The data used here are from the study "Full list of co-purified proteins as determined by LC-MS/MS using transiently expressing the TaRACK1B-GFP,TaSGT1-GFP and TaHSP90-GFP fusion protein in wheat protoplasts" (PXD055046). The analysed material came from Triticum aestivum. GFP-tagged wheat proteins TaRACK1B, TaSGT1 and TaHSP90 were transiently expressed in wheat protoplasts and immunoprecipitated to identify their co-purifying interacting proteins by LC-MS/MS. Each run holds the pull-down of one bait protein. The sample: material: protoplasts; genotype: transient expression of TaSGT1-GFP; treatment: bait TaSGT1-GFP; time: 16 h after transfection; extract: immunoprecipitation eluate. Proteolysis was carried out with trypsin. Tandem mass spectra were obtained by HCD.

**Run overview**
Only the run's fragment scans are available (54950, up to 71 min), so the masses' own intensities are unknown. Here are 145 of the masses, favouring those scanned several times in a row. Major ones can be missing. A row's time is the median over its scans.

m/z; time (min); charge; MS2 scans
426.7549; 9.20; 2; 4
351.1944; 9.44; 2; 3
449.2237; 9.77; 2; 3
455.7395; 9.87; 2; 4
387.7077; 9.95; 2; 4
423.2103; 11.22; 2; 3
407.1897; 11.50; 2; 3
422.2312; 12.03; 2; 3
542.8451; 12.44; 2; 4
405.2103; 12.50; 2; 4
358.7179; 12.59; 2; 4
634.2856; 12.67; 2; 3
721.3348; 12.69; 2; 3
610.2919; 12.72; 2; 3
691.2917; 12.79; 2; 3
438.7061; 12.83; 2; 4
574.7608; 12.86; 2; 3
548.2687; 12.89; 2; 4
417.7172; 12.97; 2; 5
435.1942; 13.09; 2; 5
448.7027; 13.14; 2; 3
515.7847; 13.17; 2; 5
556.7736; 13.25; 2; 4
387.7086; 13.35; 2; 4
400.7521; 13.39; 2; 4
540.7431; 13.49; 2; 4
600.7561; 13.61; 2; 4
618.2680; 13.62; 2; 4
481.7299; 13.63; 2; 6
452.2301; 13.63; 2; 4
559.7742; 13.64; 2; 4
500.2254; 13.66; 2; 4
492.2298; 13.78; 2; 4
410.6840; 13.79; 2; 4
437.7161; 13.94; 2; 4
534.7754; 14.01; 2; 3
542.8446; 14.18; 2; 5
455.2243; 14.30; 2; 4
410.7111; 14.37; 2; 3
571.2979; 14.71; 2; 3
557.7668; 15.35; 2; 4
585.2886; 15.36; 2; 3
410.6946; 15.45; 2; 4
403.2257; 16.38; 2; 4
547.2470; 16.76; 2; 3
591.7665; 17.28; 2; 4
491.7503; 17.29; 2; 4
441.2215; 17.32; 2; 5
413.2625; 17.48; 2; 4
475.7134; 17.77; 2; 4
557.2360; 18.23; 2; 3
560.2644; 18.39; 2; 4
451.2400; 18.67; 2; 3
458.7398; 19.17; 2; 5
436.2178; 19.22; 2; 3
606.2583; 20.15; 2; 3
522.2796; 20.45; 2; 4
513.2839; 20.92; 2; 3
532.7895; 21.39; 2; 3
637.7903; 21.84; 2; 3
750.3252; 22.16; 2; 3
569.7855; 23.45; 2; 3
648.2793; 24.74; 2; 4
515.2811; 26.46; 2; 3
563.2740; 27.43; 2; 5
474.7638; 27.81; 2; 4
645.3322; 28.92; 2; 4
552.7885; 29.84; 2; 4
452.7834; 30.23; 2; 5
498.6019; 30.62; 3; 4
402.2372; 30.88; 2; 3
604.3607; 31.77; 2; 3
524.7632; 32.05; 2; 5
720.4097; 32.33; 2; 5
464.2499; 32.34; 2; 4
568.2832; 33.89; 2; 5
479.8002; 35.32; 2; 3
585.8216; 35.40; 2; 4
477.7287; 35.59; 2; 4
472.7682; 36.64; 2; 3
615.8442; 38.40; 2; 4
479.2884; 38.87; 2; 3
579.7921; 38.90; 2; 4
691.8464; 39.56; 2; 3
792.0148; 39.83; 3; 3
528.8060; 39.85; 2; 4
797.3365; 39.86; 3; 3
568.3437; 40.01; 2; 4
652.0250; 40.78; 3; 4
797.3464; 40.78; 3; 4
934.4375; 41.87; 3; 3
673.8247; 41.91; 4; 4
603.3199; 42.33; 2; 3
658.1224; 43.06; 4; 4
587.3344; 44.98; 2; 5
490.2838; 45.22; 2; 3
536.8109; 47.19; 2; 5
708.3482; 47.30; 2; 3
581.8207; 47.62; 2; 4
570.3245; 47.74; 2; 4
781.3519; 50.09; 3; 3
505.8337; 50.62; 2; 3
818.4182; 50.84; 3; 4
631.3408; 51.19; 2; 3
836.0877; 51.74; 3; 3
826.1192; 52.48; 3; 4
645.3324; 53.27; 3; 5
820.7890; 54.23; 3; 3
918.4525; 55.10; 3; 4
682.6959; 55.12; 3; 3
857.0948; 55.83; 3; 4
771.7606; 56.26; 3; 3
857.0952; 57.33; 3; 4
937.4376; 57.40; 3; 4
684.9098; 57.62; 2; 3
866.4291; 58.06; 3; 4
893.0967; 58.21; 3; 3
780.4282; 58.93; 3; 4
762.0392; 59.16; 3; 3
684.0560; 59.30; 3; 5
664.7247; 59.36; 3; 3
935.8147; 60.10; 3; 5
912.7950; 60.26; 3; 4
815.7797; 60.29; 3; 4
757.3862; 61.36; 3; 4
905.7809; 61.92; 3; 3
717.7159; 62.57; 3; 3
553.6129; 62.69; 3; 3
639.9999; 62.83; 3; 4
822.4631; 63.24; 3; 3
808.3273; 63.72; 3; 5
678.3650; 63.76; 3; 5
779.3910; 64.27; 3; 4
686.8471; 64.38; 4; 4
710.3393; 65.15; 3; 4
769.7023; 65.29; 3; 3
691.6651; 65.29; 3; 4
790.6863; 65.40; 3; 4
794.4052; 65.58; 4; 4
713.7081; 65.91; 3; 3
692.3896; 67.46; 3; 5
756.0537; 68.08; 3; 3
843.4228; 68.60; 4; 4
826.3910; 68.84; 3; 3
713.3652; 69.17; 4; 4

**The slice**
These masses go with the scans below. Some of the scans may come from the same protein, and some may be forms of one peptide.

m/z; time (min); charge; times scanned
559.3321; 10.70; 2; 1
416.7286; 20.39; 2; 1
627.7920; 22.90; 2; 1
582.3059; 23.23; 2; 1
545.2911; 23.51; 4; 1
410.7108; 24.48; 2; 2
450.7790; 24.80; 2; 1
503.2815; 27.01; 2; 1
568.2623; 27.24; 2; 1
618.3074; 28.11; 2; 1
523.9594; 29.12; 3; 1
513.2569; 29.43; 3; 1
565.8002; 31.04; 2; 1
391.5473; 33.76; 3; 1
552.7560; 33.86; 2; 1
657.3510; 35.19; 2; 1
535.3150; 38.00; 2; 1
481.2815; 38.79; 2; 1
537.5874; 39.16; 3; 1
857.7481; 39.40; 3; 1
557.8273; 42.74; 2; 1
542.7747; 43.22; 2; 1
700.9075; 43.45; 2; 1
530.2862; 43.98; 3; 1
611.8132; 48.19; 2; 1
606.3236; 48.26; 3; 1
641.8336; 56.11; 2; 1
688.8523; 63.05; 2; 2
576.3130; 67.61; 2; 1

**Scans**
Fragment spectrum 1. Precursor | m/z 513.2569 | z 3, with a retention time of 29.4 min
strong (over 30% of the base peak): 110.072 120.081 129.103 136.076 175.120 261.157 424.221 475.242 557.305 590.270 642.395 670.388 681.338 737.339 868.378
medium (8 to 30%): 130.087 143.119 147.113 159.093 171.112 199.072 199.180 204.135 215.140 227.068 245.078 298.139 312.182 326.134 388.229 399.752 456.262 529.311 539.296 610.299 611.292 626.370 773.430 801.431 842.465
Putative IDs:
  RVAETLMFDYHR: 0.99
Protein: UDP-glucuronate decarboxylase (LOC123097883, W5DZS4)
Matched peaks:
- immonium H, 110.07
- b2-NH3(2+), 120.08
- immonium Y, 136.08
- int VA-CO, 143.12
- int VA, 171.11
- y1, 175.12
- int TL, 215.14
- y2, 312.18
- b4, 456.26
- y3, 475.24
- a5, 529.31
- b5-H2O, 539.30
- b5, 557.31
- y4, 590.27
- a6, 642.40
- b6, 670.39
- y5, 737.34
- b7, 801.43
- y6, 868.38

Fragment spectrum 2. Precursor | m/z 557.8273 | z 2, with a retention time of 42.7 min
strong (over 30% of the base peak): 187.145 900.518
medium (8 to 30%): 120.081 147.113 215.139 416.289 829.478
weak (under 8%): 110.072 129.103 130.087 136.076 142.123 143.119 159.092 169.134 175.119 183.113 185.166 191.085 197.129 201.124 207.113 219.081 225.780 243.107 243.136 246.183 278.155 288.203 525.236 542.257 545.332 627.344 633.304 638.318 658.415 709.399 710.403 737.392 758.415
Putative IDs:
  TIAGNLEGLVK: 0.99
Protein: Uncharacterized protein (LOC123143868, A0A3B6QEK4)
Matched peaks:
- y1-H2O, 129.10
- y1-NH3, 130.09
- y1, 147.11
- a2, 187.15
- b2-H2O, 197.13
- b2, 215.14
- int LE, 243.14
- y2, 246.18
- y4, 416.29
- y5, 545.33
- y6, 658.42
- y8, 829.48
- y9, 900.52

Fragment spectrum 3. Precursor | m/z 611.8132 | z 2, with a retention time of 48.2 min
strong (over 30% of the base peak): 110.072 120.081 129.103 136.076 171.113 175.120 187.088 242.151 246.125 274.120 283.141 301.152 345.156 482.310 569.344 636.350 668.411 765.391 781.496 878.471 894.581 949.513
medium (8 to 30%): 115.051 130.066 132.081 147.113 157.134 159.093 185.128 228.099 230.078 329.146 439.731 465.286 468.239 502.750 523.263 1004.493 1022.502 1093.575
Putative IDs:
  SWALEIANYR: 0.99
Protein: a variant or close relative of Uncharacterized protein (LOC123143868, A0A3B6QEK4)
Matched peaks:
- immonium Y, 136.08
- immonium W, 159.09
- y1, 175.12
- a2, 246.13
- b2, 274.12
- b3, 345.16
- y4, 523.26
- y5, 636.35
- y6, 765.39
- y7, 878.47
- y8, 949.51

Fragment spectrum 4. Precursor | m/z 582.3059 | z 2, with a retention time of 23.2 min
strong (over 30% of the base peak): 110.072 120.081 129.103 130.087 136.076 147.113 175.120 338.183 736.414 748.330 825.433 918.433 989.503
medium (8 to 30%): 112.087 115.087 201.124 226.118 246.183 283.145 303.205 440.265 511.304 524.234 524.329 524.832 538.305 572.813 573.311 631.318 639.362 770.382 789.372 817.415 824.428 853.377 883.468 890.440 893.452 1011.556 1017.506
Putative IDs:
  ERFEGELGVK: 0.90
Protein: Fungal lipase-type domain-containing protein (CFC21_050365, A0A9R1K4D3)
Matched peaks:
- immonium R-NH3, 112.09
- immonium F, 120.08
- y1-H2O, 129.10
- y1-NH3, 130.09
- y1, 147.11
- y2, 246.18
- y3, 303.21
- precursor-H2O(2+), 573.31
- b6, 748.33
- a8, 890.44
- b8, 918.43
- b9, 1017.51

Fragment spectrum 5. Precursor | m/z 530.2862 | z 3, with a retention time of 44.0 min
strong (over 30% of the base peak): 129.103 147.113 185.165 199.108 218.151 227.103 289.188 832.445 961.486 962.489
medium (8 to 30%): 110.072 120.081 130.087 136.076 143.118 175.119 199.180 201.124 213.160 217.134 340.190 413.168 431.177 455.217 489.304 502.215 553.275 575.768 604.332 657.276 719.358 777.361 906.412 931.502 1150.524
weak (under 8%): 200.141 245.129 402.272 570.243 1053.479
Putative IDs:
  LVILPFESHGYSAR: 0.99
Protein: Probable glutamyl endopeptidase, chloroplastic (CFC21_052014, A0A9R1K686)
Matched peaks:
- immonium H, 110.07
- immonium F, 120.08
- immonium Y, 136.08
- y1, 175.12
- a2, 185.17
- b2, 213.16
- y5, 553.28
- y10(2+), 575.77
- y7, 777.36
- y8, 906.41
- y9, 1053.48
- y10, 1150.52

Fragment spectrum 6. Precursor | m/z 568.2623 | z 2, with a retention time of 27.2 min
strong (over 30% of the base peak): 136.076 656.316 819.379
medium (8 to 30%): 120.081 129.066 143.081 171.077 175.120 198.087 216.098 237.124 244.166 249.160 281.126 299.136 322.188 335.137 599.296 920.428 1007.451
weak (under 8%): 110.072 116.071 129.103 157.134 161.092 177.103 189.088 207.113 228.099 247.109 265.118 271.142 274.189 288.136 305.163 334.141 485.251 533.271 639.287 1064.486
Putative IDs: none found

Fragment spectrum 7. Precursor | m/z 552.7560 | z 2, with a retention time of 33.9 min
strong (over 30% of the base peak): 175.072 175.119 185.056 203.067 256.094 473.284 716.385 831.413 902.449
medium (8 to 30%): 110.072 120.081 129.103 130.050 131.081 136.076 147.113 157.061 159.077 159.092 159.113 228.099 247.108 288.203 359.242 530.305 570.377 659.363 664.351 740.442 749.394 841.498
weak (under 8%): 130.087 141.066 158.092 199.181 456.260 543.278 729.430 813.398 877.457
Putative IDs:
  DSADGWNAIR: 0.99
Protein: Methylthioribose-1-phosphate isomerase (LOC123091398, A0A3B6IR05)
Matched peaks:
- int SA-CO, 131.08
- int SA-H2O, 141.07
- y1-NH3, 158.09
- int SA, 159.08
- immonium W, 159.09
- a2, 175.07
- y1, 175.12
- b2-H2O, 185.06
- b2, 203.07
- b3-H2O, 256.09
- y2, 288.20
- y3, 359.24
- y4-NH3, 456.26
- y4, 473.28
- y5, 659.36
- y6, 716.39
- y7-H2O, 813.40
- y7, 831.41
- y8, 902.45

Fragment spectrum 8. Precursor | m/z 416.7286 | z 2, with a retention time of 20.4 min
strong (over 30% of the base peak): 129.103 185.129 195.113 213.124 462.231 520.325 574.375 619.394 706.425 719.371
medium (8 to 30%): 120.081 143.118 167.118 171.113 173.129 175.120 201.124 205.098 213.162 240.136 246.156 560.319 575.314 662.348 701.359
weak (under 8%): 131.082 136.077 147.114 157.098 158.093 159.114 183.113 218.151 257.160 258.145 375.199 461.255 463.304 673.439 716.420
Putative IDs:
  LGSLSEAR: 0.65
  IGSLSEAR: 0.30
The sequence fits with Ile and with Leu.
Protein: Uncharacterized protein (LOC123143868, A0A3B6QEK4)
Matched peaks for the first candidate:
- a2, 143.12
- y1-NH3, 158.09
- b2, 171.11
- y1, 175.12
- b3-H2O, 240.14
- y2, 246.16
- b3, 258.15
- y3, 375.20
- y4, 462.23
- y5, 575.31
- y6, 662.35
- y7-H2O, 701.36
- y7, 719.37

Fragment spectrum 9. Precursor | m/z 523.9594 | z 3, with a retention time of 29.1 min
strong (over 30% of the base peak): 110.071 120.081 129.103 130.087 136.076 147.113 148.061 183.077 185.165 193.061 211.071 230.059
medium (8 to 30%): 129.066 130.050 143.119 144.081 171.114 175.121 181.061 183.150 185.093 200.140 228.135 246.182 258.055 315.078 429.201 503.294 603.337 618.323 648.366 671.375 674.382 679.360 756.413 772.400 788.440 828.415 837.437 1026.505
Putative IDs:
  IVGAEHEVLAEFKK: 0.60
Protein: Phagocyte signaling-impaired protein (CFC21_011747, A0A9R1IWC6), if the peptide is right
Matched peaks:
- immonium H, 110.07
- immonium F, 120.08
- y1-H2O, 129.10
- y1-NH3, 130.09
- y1, 147.11
- a2, 185.17
- int VGA, 228.14
- y12(2+), 679.36

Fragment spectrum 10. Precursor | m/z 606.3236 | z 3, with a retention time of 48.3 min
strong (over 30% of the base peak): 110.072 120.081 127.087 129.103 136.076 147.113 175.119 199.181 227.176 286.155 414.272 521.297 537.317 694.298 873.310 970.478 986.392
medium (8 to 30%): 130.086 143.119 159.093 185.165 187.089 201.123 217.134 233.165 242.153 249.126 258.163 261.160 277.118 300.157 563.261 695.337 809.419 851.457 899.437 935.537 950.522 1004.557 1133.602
Putative IDs:
  VWIADVESGEARPLFK: 0.90
Protein: Probable glutamyl endopeptidase, chloroplastic (CFC21_052014, A0A9R1K686)
Matched peaks:
- immonium F, 120.08
- y1-H2O, 129.10
- y1-NH3, 130.09
- y1, 147.11
- immonium W, 159.09
- a2, 258.16
- b2, 286.16
- y9, 1004.56
- y10, 1133.60

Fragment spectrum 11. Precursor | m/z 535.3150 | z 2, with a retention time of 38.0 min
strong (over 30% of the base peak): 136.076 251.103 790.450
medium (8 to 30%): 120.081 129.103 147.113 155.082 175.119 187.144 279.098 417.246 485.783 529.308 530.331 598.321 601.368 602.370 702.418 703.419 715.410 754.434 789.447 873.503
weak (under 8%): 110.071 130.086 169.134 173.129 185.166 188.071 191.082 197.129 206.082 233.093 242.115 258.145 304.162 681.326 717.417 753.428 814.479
Putative IDs:
  VPGVTDIQLK: 0.85
Protein: Uncharacterized protein (LOC123143868, A0A3B6QEK4)
Matched peaks:
- y1-H2O, 129.10
- y1-NH3, 130.09
- y1, 147.11
- a2, 169.13
- b2, 197.13
- y9(2+), 485.78
- y6, 717.42
- y8, 873.50

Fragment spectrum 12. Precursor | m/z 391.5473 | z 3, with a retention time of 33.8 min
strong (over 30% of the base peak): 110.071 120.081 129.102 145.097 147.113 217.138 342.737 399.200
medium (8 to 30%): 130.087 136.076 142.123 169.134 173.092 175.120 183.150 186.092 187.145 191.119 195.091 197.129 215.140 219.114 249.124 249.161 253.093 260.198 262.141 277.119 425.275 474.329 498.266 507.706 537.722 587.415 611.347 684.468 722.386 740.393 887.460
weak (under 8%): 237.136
Putative IDs:
  LTAFELVHDK: 0.99
Protein: Methylthioribose-1-phosphate isomerase (LOC123091398, A0A3B6IR05)
Matched peaks:
- immonium H, 110.07
- immonium F, 120.08
- y1-H2O, 129.10
- y1-NH3, 130.09
- int TA-CO, 145.10
- y1, 147.11
- int TA, 173.09
- a2, 187.15
- int AF-CO, 191.12
- b2-H2O, 197.13
- b2, 215.14
- int AF, 219.11
- int VH, 237.14
- int FE-CO, 249.12
- int HD, 253.09
- y2, 262.14
- int FE, 277.12
- y3, 399.20
- y4, 498.27
- y5, 611.35
- y6-H2O, 722.39
- y6, 740.39
- y7, 887.46

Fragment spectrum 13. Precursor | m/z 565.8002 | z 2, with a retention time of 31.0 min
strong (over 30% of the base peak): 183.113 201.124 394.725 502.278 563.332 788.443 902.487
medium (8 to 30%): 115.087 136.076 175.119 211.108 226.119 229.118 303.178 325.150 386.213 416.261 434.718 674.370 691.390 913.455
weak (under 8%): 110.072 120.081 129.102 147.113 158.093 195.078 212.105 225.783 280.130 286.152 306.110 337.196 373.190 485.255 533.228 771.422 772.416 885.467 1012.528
Putative IDs:
  EVNPQFLQR: 0.99
Protein: Uncharacterized protein (LOC123143868, A0A3B6QEK4)
Matched peaks:
- immonium F, 120.08
- y1-NH3, 158.09
- y1, 175.12
- a2, 201.12
- b2-H2O, 211.11
- int NP, 212.11
- int PQ, 226.12
- b2, 229.12
- y2-NH3, 286.15
- y2, 303.18
- b3-H2O, 325.15
- int PQF, 373.19
- y6-NH3(2+), 386.21
- y6(2+), 394.73
- y3, 416.26
- y4, 563.33
- y5-NH3, 674.37
- y5, 691.39
- y6-NH3, 771.42
- y6, 788.44
- y7-NH3, 885.47
- y7, 902.49

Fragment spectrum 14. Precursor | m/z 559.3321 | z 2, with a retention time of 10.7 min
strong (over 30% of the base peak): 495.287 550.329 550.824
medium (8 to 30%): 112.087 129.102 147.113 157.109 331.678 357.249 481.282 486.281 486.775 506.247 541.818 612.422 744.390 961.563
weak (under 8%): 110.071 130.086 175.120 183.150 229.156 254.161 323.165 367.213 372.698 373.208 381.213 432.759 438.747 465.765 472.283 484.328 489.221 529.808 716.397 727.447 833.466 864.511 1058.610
Putative IDs:
  RPHDRVPLK: 0.99
Matched peaks:
- immonium H, 110.07
- immonium R-NH3, 112.09
- y1-H2O, 129.10
- y1-NH3, 130.09
- y1, 147.11
- b2, 254.16
- b5-NH3(2+), 323.17
- b5(2+), 331.68
- y3, 357.25
- b6-NH3(2+), 372.70
- b3-H2O, 373.21
- b6(2+), 381.21
- y7(2+), 432.76
- y8-H2O(2+), 472.28
- y8(2+), 481.28
- b8(2+), 486.28
- b4-NH3, 489.22
- b4, 506.25
- precursor-H2O(2+), 550.33
- precursor-NH3(2+), 550.82
- y5, 612.42
- y6, 727.45
- b6-NH3, 744.39
- y7, 864.51
- y8, 961.56

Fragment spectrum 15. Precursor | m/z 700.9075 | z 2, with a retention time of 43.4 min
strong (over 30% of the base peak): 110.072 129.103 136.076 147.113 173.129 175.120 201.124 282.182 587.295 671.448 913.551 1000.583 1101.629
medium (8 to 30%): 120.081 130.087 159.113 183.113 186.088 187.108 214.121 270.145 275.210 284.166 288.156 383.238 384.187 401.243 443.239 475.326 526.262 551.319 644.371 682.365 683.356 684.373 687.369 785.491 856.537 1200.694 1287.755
Putative IDs: unassigned

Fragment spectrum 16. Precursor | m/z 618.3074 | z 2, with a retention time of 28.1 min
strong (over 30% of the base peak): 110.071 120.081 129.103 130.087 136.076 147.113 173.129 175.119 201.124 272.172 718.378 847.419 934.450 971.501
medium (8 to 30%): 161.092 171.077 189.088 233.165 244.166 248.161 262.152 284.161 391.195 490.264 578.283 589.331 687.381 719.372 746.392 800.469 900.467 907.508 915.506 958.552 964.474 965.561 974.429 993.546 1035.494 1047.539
Putative IDs:
  TSLSEEVVESR: 0.99
Protein: Phagocyte signaling-impaired protein (CFC21_011747, A0A9R1IWC6)
Matched peaks:
- a2, 161.09
- b2-H2O, 171.08
- y1, 175.12
- b2, 189.09
- y2, 262.15
- b3-H2O, 284.16
- y3, 391.20
- y4, 490.26
- y5, 589.33
- y6, 718.38
- y7, 847.42
- y8, 934.45
- y9, 1047.54

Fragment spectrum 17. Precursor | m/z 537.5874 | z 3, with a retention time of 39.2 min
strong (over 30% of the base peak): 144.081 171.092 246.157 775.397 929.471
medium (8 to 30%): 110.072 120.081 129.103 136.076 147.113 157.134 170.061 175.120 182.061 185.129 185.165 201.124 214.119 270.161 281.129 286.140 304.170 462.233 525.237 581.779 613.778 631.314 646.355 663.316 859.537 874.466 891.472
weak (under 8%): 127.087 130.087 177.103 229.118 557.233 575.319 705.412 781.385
Putative IDs:
  DGLVLM[Oxidation]EDDFRER: 0.90
Protein: UDP-glucuronate decarboxylase (LOC123097883, W5DZS4)
Matched peaks:
- immonium F, 120.08
- y1, 175.12
- b3, 286.14
- y4(2+), 304.17
- y8-CH4SO(2+), 525.24
- y8(2+), 557.23
- y9-CH4SO(2+), 581.78
- y9(2+), 613.78
- y10-CH4SO(2+), 631.31
- y10(2+), 663.32

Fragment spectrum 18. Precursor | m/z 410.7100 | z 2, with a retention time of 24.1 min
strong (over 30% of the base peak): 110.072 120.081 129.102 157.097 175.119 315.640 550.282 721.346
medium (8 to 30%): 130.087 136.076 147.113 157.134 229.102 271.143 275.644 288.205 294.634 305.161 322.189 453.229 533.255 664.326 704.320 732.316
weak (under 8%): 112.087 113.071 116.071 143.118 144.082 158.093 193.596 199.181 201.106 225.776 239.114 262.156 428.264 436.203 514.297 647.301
Putative IDs:
  VGNPMFR: 0.99
Protein: Fungal lipase-type domain-containing protein (CFC21_050365, A0A9R1K4D3)
Matched peaks:
- immonium R-NH3, 112.09
- immonium F, 120.08
- a2, 129.10
- b2, 157.10
- y1-NH3, 158.09
- y1, 175.12
- int PM-CO, 201.11
- int PM, 229.10
- b3, 271.14
- y4(2+), 275.64
- y2-NH3, 305.16
- y2, 322.19
- y3-NH3, 436.20
- y3, 453.23
- y4-NH3, 533.26
- y4, 550.28
- y5-NH3, 647.30
- y5, 664.33
- y6-NH3, 704.32
- y6, 721.35

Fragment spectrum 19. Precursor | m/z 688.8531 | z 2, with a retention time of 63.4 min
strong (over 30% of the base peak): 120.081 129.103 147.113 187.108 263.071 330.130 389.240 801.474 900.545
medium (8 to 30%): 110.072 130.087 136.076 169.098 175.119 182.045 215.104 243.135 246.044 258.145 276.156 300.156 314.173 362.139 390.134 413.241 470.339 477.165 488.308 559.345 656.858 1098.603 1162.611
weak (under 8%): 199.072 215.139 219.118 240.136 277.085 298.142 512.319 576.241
Putative IDs:
  DVDM[Oxidation]VIEAVIEK: 0.99
Protein: Uncharacterized protein (LOC123143868, A0A3B6QEK4)
Matched peaks:
- y1-H2O, 129.10
- y1-NH3, 130.09
- y1, 147.11
- a2, 187.11
- b2, 215.10
- int IE-CO, 215.14
- int IE, 243.14
- y2-H2O, 258.15
- int DM[Oxidation], 263.07
- y2, 276.16
- int EAV, 300.16
- int IEA, 314.17
- b3, 330.13
- int VDM[Oxidation], 362.14
- y3, 389.24
- int VIEA, 413.24
- b4, 477.17
- y4, 488.31
- y5, 559.35
- b5, 576.24
- precursor-CH4SO(2+), 656.86
- y7, 801.47
- y8, 900.55
- y10-CH4SO, 1098.60
- y10, 1162.61

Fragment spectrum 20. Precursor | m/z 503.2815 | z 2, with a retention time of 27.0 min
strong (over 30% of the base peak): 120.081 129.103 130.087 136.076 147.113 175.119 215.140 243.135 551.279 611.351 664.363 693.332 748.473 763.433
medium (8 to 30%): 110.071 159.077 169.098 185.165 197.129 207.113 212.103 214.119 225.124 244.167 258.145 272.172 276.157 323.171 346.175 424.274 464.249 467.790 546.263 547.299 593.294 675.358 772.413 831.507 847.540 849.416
Putative IDs:
  ELVLSTTSR: 0.95
Protein: Uncharacterized protein (LOC123143868, A0A3B6QEK4)
Matched peaks:
- y1, 175.12
- a2, 215.14
- b2-H2O, 225.12
- b2, 243.14
- y3-NH3, 346.18
- y4, 464.25
- y5, 551.28
- y6, 664.36
- y7, 763.43

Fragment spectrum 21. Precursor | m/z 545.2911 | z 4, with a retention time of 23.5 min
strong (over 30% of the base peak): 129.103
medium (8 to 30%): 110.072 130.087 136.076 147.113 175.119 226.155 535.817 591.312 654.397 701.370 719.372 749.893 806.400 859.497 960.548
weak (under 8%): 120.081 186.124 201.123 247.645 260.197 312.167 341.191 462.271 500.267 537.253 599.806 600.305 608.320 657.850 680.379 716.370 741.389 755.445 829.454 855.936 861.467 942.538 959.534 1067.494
Putative IDs:
  GGKPKPDPSVQHVIDEYRR: 0.90
Protein: Uncharacterized protein (LOC123143868, A0A3B6QEK4)
Matched peaks:
- immonium H, 110.07
- immonium Y, 136.08
- y1, 175.12
- y3(2+), 247.65
- y4(2+), 312.17
- y12(3+), 500.27
- y9-NH3(2+), 599.81
- y9-NH3(2+) 13C, 600.31
- y9(2+), 608.32
- y10(2+), 657.85
- b7, 680.38
- y11(2+), 701.37
- y12-NH3(2+), 741.39
- y12(2+), 749.89
- y14(2+), 855.94

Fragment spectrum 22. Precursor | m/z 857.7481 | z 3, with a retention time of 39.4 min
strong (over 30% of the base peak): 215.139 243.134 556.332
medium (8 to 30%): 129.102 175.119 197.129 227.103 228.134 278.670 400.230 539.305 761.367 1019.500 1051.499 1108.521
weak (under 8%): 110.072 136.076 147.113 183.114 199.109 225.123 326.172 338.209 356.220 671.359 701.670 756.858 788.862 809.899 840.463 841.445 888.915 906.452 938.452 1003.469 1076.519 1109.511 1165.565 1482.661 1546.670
Putative IDs:
  ELINPEVTVTM[Oxidation]TENTPDDPRQR: 0.90
Protein: UDP-glucuronate decarboxylase (LOC123097883, W5DZS4)
Matched peaks:
- y1, 175.12
- int TP, 199.11
- a2, 215.14
- b2-H2O, 225.12
- int PE, 227.10
- int IN, 228.13
- b2, 243.13
- y4(2+), 278.67
- int PEV, 326.17
- b3-H2O, 338.21
- b3, 356.22
- y4-NH3, 539.31
- y4, 556.33
- y5, 671.36
- y13-CH4SO(2+), 756.86
- y13(2+), 788.86
- y15(2+), 888.92
- y16-CH4SO(2+), 906.45
- y16(2+), 938.45
- y18-CH4SO(2+), 1019.50
- y18(2+), 1051.50
- y19-CH4SO(2+), 1076.52
- y19(2+), 1108.52

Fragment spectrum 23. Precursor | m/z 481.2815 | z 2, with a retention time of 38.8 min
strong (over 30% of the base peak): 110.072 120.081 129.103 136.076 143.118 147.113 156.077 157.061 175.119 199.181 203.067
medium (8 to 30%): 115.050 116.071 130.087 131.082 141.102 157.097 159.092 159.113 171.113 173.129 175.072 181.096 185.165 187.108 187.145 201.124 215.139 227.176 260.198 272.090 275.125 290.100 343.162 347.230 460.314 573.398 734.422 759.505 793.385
Putative IDs:
  SDSVILSLK: 0.99
Protein: Phagocyte signaling-impaired protein (CFC21_011747, A0A9R1IWC6)
Matched peaks:
- y1-H2O, 129.10
- y1-NH3, 130.09
- y1, 147.11
- a2, 175.07
- b2, 203.07
- y2, 260.20
- b3-H2O, 272.09
- b3, 290.10
- y3, 347.23
- y4, 460.31
- y5, 573.40
- y7, 759.51

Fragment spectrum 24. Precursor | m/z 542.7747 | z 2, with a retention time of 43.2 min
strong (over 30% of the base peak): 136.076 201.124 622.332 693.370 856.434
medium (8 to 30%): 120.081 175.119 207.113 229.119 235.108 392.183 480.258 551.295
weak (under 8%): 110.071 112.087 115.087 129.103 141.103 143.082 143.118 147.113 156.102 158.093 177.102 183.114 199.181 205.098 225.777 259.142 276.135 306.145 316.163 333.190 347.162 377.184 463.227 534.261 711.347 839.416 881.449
Putative IDs:
  DIYAAAFGTR: 0.99
Protein: Uncharacterized protein (LOC123143868, A0A3B6QEK4)
Matched peaks:
- immonium R-NH3, 112.09
- int AA-CO, 115.09
- immonium F, 120.08
- immonium Y, 136.08
- int AA, 143.08
- y1-NH3, 158.09
- y1, 175.12
- int FG-CO, 177.10
- a2, 201.12
- int FG, 205.10
- int YA-CO, 207.11
- b2, 229.12
- int YA, 235.11
- y2-NH3, 259.14
- int AFG, 276.14
- int YAA, 306.15
- y3-NH3, 316.16
- y3, 333.19
- int YAAA, 377.18
- b3, 392.18
- y4, 480.26
- b5, 534.26
- y5, 551.30
- y6, 622.33
- y7, 693.37
- y8, 856.43

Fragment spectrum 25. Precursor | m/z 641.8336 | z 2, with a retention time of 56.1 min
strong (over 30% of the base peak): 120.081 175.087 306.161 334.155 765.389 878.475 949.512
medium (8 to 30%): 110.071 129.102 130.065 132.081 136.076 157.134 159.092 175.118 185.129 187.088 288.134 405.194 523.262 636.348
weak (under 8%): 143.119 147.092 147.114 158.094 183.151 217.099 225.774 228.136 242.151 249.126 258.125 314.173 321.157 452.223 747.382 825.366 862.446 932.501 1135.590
Putative IDs:
  FWALEIANYR: 0.99
Protein: Uncharacterized protein (LOC123143868, A0A3B6QEK4)
Matched peaks:
- immonium F, 120.08
- immonium Y, 136.08
- int AL-CO, 157.13
- y1-NH3, 158.09
- immonium W, 159.09
- y1, 175.12
- int AL, 185.13
- int WA, 258.13
- a2, 306.16
- int ALE, 314.17
- y2-NH3, 321.16
- b2, 334.16
- b3, 405.19
- y3, 452.22
- y4, 523.26
- y5, 636.35
- y6-H2O, 747.38
- y6, 765.39
- y7, 878.48
- y8, 949.51
- y9, 1135.59

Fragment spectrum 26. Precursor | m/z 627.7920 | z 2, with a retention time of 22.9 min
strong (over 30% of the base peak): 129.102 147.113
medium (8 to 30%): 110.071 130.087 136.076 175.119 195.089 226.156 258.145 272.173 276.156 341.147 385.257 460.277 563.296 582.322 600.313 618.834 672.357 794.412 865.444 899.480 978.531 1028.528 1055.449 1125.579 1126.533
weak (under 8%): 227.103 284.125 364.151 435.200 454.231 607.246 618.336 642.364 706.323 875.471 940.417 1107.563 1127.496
Putative IDs:
  KADSFVGDMER: 0.90
Protein: Fungal lipase-type domain-containing protein (CFC21_050365, A0A9R1K4D3)
Matched peaks:
- y1, 175.12
- y3, 435.20
- y5, 607.25
- y6, 706.32
- y8, 940.42
- y9, 1055.45

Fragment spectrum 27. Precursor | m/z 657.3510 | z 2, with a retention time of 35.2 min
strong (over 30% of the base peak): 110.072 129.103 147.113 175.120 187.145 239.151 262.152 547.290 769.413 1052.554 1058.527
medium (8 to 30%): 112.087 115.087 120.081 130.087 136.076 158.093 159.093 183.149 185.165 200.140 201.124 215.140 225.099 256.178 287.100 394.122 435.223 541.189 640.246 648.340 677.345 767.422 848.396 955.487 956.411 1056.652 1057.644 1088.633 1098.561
Putative IDs:
  VRPIWDAVDSR: 0.99
Protein: Phagocyte signaling-impaired protein (CFC21_011747, A0A9R1IWC6)
Matched peaks:
- immonium R-NH3, 112.09
- y1-NH3, 158.09
- immonium W, 159.09
- y1, 175.12
- b2-NH3, 239.15
- b2, 256.18
- y2, 262.15
- y5, 547.29
- b6, 767.42
- y7, 848.40
- b9, 1052.55
- y9, 1058.53

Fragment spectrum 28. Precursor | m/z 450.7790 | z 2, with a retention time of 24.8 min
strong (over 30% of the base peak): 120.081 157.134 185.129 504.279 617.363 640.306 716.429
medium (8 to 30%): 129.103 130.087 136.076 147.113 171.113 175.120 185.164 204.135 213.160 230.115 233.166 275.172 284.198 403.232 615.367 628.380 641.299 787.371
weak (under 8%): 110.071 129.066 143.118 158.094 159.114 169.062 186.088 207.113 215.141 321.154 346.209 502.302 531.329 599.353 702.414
Putative IDs:
  AIVLTGAAGK: 0.99
Protein: Uncharacterized protein (LOC123143868, A0A3B6QEK4)
Matched peaks:
- int GA, 129.07
- y1-H2O, 129.10
- y1-NH3, 130.09
- y1, 147.11
- a2, 157.13
- b2, 185.13
- int IV-CO, 185.16
- y2, 204.14
- int IV, 213.16
- int LT, 215.14
- int TGA, 230.12
- y3, 275.17
- b3, 284.20
- y4, 346.21
- y5, 403.23
- y6, 504.28
- y7-H2O, 599.35
- y7, 617.36
- y8, 716.43

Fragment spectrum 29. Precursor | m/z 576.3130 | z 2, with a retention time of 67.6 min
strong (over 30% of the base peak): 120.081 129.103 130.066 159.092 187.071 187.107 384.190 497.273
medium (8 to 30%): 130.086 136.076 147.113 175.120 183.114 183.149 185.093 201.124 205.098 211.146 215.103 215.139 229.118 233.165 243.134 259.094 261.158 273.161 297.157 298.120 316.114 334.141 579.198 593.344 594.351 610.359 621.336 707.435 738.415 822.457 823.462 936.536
Putative IDs: unassigned

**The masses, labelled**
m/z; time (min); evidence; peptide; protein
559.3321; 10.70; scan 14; RPHDRVPLK; -
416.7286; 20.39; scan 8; LGSLSEAR (I or L uncertain); Uncharacterized protein (A0A3B6QEK4)
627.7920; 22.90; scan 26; KADSFVGDMER; Fungal lipase-type domain-containing protein (A0A9R1K4D3)
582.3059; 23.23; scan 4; ERFEGELGVK; Fungal lipase-type domain-containing protein (A0A9R1K4D3)
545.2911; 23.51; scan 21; GGKPKPDPSVQHVIDEYRR; Uncharacterized protein (A0A3B6QEK4)
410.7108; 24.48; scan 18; VGNPMFR; Fungal lipase-type domain-containing protein (A0A9R1K4D3)
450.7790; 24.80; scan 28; AIVLTGAAGK; Uncharacterized protein (A0A3B6QEK4)
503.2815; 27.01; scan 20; ELVLSTTSR; Uncharacterized protein (A0A3B6QEK4)
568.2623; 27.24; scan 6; unassigned; -
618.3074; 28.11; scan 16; TSLSEEVVESR; Phagocyte signaling-impaired protein (A0A9R1IWC6)
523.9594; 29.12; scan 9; IVGAEHEVLAEFKK (uncertain); Phagocyte signaling-impaired protein (A0A9R1IWC6), if the peptide is right
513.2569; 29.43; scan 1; RVAETLMFDYHR; UDP-glucuronate decarboxylase (W5DZS4)
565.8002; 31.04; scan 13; EVNPQFLQR; Uncharacterized protein (A0A3B6QEK4)
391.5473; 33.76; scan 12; LTAFELVHDK; Methylthioribose-1-phosphate isomerase (A0A3B6IR05)
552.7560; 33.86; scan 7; DSADGWNAIR; Methylthioribose-1-phosphate isomerase (A0A3B6IR05)
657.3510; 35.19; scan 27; VRPIWDAVDSR; Phagocyte signaling-impaired protein (A0A9R1IWC6)
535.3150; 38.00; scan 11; VPGVTDIQLK; Uncharacterized protein (A0A3B6QEK4)
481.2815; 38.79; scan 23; SDSVILSLK; Phagocyte signaling-impaired protein (A0A9R1IWC6)
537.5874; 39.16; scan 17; DGLVLM[Oxidation]EDDFRER; UDP-glucuronate decarboxylase (W5DZS4)
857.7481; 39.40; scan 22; ELINPEVTVTM[Oxidation]TENTPDDPRQR; UDP-glucuronate decarboxylase (W5DZS4)
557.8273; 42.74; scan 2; TIAGNLEGLVK; Uncharacterized protein (A0A3B6QEK4)
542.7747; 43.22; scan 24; DIYAAAFGTR; Uncharacterized protein (A0A3B6QEK4)
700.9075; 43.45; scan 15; unassigned; -
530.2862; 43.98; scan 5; LVILPFESHGYSAR; Probable glutamyl endopeptidase, chloroplastic (A0A9R1K686)
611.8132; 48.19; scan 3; SWALEIANYR; a variant or close relative of Uncharacterized protein (A0A3B6QEK4)
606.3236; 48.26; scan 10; VWIADVESGEARPLFK; Probable glutamyl endopeptidase, chloroplastic (A0A9R1K686)
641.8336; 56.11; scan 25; FWALEIANYR; Uncharacterized protein (A0A3B6QEK4)
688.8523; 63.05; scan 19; DVDM[Oxidation]VIEAVIEK; Uncharacterized protein (A0A3B6QEK4)
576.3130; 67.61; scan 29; unassigned; -

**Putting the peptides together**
- Scans 1, 17 and 22: 3 peptides of UDP-glucuronate decarboxylase (LOC123097883, W5DZS4). These scans cover residues 181-192, 285-306 and 327-339 of its 348 residues.
- Scans 2, 3, 8, 11, 13, 19, 20, 21, 24, 25 and 28: 11 peptides of Uncharacterized protein (LOC123143868, A0A3B6QEK4) or of its close relatives.
- Scans 4, 18 and 26: 3 peptides of Fungal lipase-type domain-containing protein (CFC21_050365, A0A9R1K4D3). These scans cover residues 74-84 and 355-371 of its 543 residues.
- Scans 5 and 10: 2 peptides of Probable glutamyl endopeptidase, chloroplastic (CFC21_052014, A0A9R1K686). These scans cover residues 281-296 and 926-939 of its 1002 residues.
- Scans 7 and 12: 2 peptides of Methylthioribose-1-phosphate isomerase (LOC123091398, A0A3B6IR05). These scans cover residues 122-131 and 299-308 of its 453 residues.
- Scans 16, 23 and 27: 3 peptides of Phagocyte signaling-impaired protein (CFC21_011747, A0A9R1IWC6). These scans cover residues 16-26, 302-312 and 612-620 of its 1012 residues. Scan 9 may belong here too.